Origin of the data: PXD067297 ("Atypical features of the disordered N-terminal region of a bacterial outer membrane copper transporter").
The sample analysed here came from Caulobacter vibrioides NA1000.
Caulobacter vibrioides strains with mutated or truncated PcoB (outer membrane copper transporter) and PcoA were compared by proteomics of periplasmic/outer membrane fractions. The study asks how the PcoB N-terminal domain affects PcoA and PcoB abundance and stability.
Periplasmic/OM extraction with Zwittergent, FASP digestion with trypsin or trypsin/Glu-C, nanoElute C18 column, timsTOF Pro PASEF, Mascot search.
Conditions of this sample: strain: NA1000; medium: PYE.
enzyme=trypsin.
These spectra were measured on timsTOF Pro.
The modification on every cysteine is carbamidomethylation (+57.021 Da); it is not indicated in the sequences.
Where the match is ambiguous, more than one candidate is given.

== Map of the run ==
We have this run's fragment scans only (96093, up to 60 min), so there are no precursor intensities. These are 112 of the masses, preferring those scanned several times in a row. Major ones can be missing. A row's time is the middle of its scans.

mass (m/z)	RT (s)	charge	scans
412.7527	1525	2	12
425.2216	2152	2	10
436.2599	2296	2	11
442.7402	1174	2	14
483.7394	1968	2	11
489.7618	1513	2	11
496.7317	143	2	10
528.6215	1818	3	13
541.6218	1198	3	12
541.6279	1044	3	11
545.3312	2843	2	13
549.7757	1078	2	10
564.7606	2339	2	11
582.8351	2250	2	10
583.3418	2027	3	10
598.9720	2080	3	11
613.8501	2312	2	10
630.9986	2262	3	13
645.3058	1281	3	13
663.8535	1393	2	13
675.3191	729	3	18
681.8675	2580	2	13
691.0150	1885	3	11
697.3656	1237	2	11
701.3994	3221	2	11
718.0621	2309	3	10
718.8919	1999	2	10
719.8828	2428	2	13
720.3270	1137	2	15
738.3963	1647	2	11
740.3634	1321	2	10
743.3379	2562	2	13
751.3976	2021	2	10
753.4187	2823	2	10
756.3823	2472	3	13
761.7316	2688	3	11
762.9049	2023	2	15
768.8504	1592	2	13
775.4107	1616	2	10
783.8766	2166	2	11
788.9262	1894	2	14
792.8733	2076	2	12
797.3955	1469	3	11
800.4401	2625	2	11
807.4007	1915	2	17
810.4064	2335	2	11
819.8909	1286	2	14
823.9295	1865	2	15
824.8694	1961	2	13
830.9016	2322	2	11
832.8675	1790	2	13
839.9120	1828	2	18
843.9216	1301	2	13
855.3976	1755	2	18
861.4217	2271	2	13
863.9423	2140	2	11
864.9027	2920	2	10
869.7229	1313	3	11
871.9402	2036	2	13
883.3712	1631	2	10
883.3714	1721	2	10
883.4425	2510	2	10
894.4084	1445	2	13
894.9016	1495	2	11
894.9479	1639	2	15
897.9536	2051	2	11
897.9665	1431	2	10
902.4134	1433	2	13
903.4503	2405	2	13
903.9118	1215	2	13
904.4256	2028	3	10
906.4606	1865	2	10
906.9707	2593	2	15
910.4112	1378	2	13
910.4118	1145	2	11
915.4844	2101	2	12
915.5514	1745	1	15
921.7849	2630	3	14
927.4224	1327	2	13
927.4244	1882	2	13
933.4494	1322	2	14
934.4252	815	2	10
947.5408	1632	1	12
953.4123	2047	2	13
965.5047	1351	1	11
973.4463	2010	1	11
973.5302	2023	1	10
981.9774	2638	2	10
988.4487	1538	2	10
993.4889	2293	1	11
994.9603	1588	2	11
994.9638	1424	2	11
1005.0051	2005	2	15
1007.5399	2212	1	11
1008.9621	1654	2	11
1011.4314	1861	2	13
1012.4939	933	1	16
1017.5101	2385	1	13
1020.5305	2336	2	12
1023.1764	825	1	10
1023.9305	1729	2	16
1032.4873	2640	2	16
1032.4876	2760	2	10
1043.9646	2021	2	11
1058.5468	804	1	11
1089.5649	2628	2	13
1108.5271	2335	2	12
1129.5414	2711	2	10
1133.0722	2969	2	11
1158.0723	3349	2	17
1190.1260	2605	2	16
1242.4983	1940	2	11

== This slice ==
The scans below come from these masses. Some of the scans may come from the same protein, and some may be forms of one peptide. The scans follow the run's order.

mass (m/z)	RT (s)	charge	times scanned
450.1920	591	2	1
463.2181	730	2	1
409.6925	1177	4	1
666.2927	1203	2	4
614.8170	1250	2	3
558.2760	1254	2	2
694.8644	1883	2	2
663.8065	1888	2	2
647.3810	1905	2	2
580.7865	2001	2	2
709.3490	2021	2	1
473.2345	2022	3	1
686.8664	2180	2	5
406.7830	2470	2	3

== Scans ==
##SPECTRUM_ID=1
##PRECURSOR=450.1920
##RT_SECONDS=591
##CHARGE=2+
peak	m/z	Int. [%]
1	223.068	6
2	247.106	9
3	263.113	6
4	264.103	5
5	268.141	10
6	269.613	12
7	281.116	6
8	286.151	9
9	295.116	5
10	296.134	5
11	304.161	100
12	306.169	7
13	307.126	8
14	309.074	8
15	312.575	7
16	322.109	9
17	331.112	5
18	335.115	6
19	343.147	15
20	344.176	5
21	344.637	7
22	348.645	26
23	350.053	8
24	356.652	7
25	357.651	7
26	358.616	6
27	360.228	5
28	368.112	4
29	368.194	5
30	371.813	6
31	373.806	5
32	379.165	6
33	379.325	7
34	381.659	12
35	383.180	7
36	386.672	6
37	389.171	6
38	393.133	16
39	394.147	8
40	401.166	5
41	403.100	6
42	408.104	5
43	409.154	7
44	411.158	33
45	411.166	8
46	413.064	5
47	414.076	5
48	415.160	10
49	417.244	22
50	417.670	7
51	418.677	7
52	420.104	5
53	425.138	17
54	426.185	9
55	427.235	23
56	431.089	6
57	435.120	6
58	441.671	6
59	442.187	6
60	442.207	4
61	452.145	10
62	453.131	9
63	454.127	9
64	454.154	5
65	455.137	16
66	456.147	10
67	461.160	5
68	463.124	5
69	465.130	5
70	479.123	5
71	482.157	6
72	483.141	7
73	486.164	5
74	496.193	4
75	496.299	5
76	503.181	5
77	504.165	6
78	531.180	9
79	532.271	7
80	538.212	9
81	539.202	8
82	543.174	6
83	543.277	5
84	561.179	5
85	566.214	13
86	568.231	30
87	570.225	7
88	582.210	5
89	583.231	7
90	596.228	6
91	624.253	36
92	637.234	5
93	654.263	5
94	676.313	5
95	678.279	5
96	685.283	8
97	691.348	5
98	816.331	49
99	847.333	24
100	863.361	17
Ranked matches: unassigned

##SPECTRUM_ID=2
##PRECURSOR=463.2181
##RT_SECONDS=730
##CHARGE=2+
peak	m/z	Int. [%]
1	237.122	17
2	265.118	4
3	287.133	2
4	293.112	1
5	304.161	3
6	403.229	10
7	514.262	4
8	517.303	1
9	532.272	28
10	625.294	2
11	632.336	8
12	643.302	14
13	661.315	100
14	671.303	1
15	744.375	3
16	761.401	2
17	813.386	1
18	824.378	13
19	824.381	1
Ranked matches:
- TYEEVER	99%
Peak identities: 237.122 a2; 265.118 b2; 287.133 y2-NH3; 293.112 internal YE; 304.161 y2; 403.229 y3; 514.262 y4-H2O; 532.272 y4; 643.302 y5-H2O; 661.315 y5; 824.378 y6

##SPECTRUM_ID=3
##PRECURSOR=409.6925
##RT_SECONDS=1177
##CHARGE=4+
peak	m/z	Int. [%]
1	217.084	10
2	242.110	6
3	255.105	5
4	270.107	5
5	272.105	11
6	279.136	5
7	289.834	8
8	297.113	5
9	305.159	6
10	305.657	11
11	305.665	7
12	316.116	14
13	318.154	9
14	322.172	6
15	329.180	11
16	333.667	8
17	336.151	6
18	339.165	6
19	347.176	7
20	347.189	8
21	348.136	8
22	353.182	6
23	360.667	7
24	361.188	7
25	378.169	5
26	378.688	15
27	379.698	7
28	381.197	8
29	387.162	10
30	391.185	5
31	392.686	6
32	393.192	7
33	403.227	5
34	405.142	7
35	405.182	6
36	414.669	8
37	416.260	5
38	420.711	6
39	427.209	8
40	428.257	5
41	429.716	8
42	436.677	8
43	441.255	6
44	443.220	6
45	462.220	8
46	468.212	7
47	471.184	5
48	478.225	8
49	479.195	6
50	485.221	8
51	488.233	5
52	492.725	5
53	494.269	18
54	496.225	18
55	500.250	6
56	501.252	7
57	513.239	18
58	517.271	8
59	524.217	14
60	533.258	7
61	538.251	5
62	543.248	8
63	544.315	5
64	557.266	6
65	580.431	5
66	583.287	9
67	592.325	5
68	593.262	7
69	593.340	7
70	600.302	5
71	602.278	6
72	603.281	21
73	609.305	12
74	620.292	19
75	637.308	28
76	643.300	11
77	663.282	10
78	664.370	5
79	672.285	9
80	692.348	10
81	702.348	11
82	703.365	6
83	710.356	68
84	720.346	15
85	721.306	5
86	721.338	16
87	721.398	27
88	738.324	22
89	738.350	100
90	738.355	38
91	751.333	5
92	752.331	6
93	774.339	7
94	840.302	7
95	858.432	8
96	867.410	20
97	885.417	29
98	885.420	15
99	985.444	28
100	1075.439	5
Ranked matches:
- TLDRDHFMSADEAK	90%
Peak identities: 329.180 y3-H2O; 347.189 y3; 443.220 b7++; 462.220 y4; 533.258 y5; 543.248 b9-H2O++; 583.287 b5-H2O; 602.278 y6-H2O; 620.292 y6; 710.356 a6; 720.346 b6-H2O; 721.338 b6-NH3; 738.355 b6; 751.333 y7; 867.410 b7-H2O; 885.420 b7

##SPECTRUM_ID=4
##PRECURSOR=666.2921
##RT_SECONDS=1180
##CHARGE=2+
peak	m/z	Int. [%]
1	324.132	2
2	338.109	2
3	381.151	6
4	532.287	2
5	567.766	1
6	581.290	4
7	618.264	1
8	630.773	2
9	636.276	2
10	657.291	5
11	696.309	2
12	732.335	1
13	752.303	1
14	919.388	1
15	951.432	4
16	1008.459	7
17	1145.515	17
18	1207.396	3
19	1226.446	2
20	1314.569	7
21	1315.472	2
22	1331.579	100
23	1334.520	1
Ranked matches: no peptide assigned

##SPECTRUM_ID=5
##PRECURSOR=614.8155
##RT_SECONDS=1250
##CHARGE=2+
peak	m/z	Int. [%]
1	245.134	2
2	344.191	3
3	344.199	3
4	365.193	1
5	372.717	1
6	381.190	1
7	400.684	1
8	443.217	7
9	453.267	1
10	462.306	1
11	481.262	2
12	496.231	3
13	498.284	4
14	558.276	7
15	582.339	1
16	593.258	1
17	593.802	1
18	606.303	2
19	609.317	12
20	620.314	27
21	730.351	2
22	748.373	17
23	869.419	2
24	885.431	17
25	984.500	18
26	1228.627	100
Ranked matches:
- IMVHQPSGGFR	99%
Peak identities: 245.134 b2; 344.199 b3; 365.193 internal VHQ; 443.217 y8++; 453.267 a4; 481.262 b4; 496.231 internal MVHQ; 558.276 y10++; 606.303 precursor-NH3++; 609.317 b5; 620.314 y6; 748.373 y7; 885.431 y8; 984.500 y9; 1228.627 precursor

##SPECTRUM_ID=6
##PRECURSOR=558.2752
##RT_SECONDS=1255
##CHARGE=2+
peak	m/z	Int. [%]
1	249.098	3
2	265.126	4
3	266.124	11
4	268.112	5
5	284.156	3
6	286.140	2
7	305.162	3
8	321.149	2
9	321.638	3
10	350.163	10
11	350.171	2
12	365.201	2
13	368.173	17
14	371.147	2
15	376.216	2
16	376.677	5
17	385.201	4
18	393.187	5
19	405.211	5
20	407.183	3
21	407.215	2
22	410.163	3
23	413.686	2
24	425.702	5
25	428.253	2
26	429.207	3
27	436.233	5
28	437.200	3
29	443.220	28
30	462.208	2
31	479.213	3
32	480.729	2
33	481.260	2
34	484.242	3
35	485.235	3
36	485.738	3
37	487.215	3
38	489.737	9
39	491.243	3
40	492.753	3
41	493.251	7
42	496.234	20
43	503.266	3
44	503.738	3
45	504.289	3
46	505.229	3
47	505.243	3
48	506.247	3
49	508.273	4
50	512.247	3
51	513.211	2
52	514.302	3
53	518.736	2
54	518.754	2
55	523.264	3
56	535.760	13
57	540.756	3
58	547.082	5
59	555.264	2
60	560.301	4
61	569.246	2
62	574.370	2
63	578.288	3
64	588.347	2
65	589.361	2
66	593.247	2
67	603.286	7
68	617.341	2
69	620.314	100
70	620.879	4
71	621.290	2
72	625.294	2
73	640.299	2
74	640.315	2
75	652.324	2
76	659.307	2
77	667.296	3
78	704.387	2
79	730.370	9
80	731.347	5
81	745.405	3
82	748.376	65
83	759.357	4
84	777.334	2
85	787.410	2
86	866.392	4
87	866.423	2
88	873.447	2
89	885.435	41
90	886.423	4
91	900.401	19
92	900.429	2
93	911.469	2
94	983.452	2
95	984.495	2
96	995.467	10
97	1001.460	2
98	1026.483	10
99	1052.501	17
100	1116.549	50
Against scan 5, this peptide measures about 113.08 Da lighter. The peaks in common include scan 5's y6, y7, y8, y8++ and y9. Shifted by that mass: scan 5's b4 to 368.173 (b3 here), b5 to 496.234 (b4 here).
Ranked matches:
- MVHQPSGGFR	99%
Peak identities: 266.124 internal HQ; 305.162 y2-NH3; 350.163 b3-H2O; 368.173 b3; 436.233 y4; 443.220 y8++; 462.208 b9-H2O++; 479.213 b4-NH3; 484.242 y9-NH3++; 492.753 y9++; 496.234 b4; 505.243 y5-H2O; 523.264 y5; 603.286 y6-NH3; 620.314 y6; 730.370 y7-H2O; 731.347 y7-NH3; 748.376 y7; 777.334 b8-NH3; 885.435 y8; 984.495 y9

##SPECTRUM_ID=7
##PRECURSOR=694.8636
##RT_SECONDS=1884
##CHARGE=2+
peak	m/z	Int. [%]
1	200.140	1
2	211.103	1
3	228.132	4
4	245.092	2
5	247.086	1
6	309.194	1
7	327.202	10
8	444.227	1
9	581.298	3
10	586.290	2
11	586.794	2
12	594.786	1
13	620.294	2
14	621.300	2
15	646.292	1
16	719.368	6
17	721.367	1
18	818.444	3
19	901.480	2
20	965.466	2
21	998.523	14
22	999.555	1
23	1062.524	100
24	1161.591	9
Ranked matches:
- NLVPM[Oxidation]VVEQTSR	99%
Peak identities: 200.140 a2; 228.132 b2; 309.194 b3-H2O; 327.202 b3; 581.298 y10++; 620.294 y5; 719.368 y6; 818.444 y7; 965.466 y8; 998.523 y9-CH4SO; 1062.524 y9; 1161.591 y10

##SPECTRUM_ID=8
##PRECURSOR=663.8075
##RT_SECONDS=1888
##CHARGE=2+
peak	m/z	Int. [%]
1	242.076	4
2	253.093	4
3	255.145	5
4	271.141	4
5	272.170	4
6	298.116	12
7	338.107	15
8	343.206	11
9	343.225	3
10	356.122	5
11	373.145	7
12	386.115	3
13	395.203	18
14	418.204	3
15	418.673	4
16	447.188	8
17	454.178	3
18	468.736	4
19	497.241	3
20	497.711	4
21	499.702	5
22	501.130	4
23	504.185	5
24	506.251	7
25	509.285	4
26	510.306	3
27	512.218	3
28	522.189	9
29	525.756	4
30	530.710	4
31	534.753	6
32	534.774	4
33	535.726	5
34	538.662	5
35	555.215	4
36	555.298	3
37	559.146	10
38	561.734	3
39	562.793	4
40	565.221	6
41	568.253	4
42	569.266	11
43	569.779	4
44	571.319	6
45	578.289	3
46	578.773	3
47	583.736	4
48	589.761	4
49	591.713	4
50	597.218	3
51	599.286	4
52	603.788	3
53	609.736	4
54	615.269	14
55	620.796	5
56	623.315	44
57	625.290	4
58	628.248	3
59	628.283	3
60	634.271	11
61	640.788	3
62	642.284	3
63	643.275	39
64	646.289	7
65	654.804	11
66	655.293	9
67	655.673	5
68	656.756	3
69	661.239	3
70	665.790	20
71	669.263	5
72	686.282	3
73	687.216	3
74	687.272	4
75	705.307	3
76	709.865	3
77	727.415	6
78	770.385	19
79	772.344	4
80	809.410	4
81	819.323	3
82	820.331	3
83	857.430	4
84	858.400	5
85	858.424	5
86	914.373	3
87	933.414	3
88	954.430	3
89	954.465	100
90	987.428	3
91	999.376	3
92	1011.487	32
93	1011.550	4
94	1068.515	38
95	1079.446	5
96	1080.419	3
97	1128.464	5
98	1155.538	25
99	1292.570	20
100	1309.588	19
Ranked matches:
- GNSGGPSFDIYGR	99%
Peak identities: 242.076 b3-NH3; 298.116 b4-H2O; 356.122 b5-NH3; 373.145 b5; 395.203 y3; 447.188 internal PSFD; 468.736 y8-H2O++; 497.241 y9-H2O++; 506.251 y9++; 525.756 y10-H2O++; 534.753 y10++; 569.266 y11-H2O++; 623.315 y5; 654.804 precursor-H2O++; 655.293 precursor-NH3++; 686.282 b8-H2O; 687.272 b8-NH3; 770.385 y6; 819.323 b9; 954.465 y8; 1011.487 y9; 1068.515 y10; 1155.538 y11

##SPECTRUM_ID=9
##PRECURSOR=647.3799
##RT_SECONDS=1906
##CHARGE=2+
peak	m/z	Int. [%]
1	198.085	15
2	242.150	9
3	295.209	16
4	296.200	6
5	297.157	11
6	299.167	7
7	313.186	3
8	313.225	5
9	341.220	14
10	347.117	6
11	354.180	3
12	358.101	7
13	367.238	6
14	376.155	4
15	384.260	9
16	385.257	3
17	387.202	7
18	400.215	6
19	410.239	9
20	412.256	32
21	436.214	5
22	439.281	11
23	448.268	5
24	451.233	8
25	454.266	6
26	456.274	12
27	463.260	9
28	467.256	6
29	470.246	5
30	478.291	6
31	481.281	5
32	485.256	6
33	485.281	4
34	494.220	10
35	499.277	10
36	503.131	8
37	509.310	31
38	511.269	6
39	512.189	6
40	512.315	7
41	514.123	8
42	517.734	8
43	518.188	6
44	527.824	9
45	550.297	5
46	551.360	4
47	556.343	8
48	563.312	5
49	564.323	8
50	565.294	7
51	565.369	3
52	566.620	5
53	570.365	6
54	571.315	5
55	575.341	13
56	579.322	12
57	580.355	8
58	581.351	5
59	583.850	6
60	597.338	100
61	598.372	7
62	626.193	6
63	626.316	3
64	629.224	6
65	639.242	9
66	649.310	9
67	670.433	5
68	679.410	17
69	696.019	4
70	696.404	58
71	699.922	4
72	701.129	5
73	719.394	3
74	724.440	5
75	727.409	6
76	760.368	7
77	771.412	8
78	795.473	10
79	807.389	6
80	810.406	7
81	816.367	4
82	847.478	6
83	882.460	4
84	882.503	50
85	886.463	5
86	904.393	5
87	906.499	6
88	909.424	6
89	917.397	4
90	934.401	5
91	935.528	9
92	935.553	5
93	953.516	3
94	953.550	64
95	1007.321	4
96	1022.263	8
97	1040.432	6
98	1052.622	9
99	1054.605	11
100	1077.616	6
Ranked matches:
- GAIVASVVPGGPAAK	90%
Peak identities: 242.150 b3; 296.200 internal VVP; 297.157 internal GPAA; 299.167 y7++; 313.225 a4; 341.220 b4; 384.260 a5; 412.256 b5; 451.233 internal PGGPAA; 481.281 b6-H2O; 580.355 b7-H2O; 597.338 y7; 679.410 b8-H2O; 696.404 y8; 795.473 y9; 882.503 y10; 935.528 y11-H2O; 953.550 y11; 1052.622 y12

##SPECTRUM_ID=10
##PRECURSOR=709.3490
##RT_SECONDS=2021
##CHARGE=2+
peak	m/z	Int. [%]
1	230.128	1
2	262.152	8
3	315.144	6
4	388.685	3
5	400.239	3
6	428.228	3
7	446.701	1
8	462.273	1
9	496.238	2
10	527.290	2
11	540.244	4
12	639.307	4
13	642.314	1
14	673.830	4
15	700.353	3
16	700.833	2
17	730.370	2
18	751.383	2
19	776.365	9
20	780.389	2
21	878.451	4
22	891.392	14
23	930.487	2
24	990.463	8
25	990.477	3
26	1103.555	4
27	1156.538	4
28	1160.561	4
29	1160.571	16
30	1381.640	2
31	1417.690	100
Ranked matches:
- AWGLVDHVYDSR	99%
Peak identities: 230.128 a2; 262.152 y2; 315.144 b3; 388.685 y6++; 428.228 b4; 527.290 b5; 540.244 y4; 639.307 y5; 642.314 b6; 673.830 y11++; 700.353 precursor-H2O++; 700.833 precursor-NH3++; 776.365 y6; 878.451 b8; 891.392 y7; 990.463 y8; 1103.555 y9; 1156.538 b10; 1160.571 y10; 1417.690 precursor

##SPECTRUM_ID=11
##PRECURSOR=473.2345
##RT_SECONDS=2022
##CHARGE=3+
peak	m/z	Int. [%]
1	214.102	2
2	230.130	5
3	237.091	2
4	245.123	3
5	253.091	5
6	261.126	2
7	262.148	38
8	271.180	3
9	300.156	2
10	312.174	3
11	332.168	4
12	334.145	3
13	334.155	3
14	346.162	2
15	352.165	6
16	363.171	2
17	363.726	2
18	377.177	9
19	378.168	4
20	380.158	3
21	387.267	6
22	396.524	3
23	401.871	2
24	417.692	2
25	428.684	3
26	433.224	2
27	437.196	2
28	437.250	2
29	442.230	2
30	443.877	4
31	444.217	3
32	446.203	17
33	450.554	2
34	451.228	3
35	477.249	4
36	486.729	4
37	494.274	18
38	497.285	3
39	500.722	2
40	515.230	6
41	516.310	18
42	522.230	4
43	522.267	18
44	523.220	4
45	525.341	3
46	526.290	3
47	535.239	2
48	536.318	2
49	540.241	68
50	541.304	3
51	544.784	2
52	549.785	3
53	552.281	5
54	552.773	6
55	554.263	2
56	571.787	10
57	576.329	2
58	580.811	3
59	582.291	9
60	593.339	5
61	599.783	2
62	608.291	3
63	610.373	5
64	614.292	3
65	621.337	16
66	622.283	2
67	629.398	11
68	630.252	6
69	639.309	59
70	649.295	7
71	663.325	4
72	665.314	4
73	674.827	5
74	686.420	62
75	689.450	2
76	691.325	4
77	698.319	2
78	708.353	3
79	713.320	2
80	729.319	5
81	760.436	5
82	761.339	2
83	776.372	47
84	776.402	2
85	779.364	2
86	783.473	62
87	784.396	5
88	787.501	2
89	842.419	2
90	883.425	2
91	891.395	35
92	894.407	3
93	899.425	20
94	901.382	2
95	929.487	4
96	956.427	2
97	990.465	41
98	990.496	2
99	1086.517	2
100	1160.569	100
The same neutral mass as scan 10, in a different charge state and at about the same time. Shared peaks include scan 10's y2, y4, y5, y6, y7, y8 and y10.
Ranked matches:
- AWGLVDHVYDSR	99%
Peak identities: 230.130 a2; 245.123 y2-NH3; 253.091 internal DH; 262.148 y2; 377.177 y3; 378.168 internal VYD; 437.196 y7-H2O++; 446.203 y7++; 451.228 internal VDHV; 486.729 y8-H2O++; 522.230 y4-H2O; 523.220 y4-NH3; 540.241 y4; 552.281 y9++; 571.787 y10-H2O++; 622.283 b11++; 639.309 y5; 665.314 y11-NH3++; 776.372 y6; 891.395 y7; 990.465 y8; 1086.517 y9-NH3; 1160.569 y10
Probable co-eluting peptide: YPGLEVIR, 2+, precursor 473.77. Ions: 516.310 y4; 629.398 y5; 686.420 y6; 783.473 y7

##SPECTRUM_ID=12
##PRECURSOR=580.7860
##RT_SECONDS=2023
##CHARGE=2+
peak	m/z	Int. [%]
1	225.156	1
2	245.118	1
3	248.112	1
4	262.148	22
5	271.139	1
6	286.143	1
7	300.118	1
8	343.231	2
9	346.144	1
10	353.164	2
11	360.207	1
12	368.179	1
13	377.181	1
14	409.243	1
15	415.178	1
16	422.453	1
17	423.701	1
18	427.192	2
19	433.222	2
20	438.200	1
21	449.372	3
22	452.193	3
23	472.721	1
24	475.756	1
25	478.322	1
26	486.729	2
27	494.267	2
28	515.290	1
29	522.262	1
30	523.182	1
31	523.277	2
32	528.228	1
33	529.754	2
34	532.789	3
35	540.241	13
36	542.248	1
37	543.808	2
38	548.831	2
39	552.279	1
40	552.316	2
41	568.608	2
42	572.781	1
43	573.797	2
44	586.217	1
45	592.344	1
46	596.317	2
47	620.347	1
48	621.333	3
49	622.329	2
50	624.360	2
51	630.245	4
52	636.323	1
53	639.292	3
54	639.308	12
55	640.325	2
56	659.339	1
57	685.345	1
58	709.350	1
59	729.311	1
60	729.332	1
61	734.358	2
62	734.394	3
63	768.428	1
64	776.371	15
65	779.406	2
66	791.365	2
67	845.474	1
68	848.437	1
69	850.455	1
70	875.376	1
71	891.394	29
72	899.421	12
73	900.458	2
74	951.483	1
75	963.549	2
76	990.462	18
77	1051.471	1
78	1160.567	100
Against scan 11, the neutral mass is about 257.12 Da lighter. The peaks in common include that scan's y2, y3, y4, y5, y6, y7, y8 and y9++.
Ranked matches:
- GLVDHVYDSR	99%
Peak identities: 262.148 y2; 377.181 y3; 486.729 y8-H2O++; 522.262 b5; 540.241 y4; 552.279 y9++; 621.333 b6; 639.308 y5; 776.371 y6; 891.394 y7; 899.421 b8; 990.462 y8; 1160.567 precursor

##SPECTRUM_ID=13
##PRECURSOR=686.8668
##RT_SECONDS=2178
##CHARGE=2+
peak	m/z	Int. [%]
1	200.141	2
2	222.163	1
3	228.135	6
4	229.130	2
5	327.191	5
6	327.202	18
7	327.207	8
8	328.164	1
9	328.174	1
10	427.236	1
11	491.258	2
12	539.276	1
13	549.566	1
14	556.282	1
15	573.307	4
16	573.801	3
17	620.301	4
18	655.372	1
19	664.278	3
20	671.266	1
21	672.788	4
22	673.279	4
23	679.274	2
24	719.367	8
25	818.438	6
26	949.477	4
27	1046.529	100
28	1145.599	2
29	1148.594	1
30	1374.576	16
Compared with scan 7, this peptide measures about 15.99 Da lighter. The peaks in common include that scan's b2, b3, y5, y6 and y7. Shifted by that mass, divided by the ion's charge: scan 7's y8 to 949.477, y9 to 1046.529, y10 to 1145.599, y10++ to 573.307.
Ranked matches:
- NLVPMVVEQTSR	99%
Peak identities: 200.141 a2; 228.135 b2; 327.202 b3; 427.236 internal VPMV; 491.258 y4; 556.282 internal PMVVE; 573.307 y10++; 620.301 y5; 719.367 y6; 818.438 y7; 949.477 y8; 1046.529 y9; 1145.599 y10

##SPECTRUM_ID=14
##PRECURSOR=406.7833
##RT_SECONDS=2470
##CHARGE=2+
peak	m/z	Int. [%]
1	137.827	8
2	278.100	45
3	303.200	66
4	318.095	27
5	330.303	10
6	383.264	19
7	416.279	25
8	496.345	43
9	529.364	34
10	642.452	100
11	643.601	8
Ranked matches:
- GLLIIGVK	99%
Peak identities: 303.200 y3; 383.264 internal IIGV; 416.279 y4; 529.364 y5; 642.452 y6

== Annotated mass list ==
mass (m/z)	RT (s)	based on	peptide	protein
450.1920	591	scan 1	unknown	-
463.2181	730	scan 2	TYEEVER	clpP
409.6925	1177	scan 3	TLDRDHFMSADEAK	clpP
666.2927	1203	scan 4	unknown	-
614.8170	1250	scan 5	IMVHQPSGGFR	clpP
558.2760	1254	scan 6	MVHQPSGGFR	clpP
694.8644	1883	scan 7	NLVPM[Oxidation]VVEQTSR	clpP
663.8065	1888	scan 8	GNSGGPSFDIYGR	DegP/HtrA-family serine protease (A0A0H3CA51)
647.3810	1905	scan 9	GAIVASVVPGGPAAK	DegP/HtrA-family serine protease (A0A0H3CA51)
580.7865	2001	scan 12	GLVDHVYDSR	clpP
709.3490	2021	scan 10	AWGLVDHVYDSR	clpP
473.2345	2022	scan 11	AWGLVDHVYDSR	clpP
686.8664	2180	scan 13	NLVPMVVEQTSR	clpP
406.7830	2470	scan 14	GLLIIGVK	DegP/HtrA-family serine protease (A0A0H3CA51)

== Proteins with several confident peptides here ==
- Scans 2, 3, 5, 6, 7, 10, 11, 12 and 13: 7 peptides of ATP-dependent Clp protease proteolytic subunit (clpP, B8GX16). These scans cover residues 10-21, 128-138 and 169-201 of its 209 residues.
- Scans 8, 9 and 14: 3 peptides of DegP/HtrA-family serine protease (CCNA_02846, A0A0H3CA51). These scans cover residues 254-266, 333-347 and 459-466 of its 530 residues.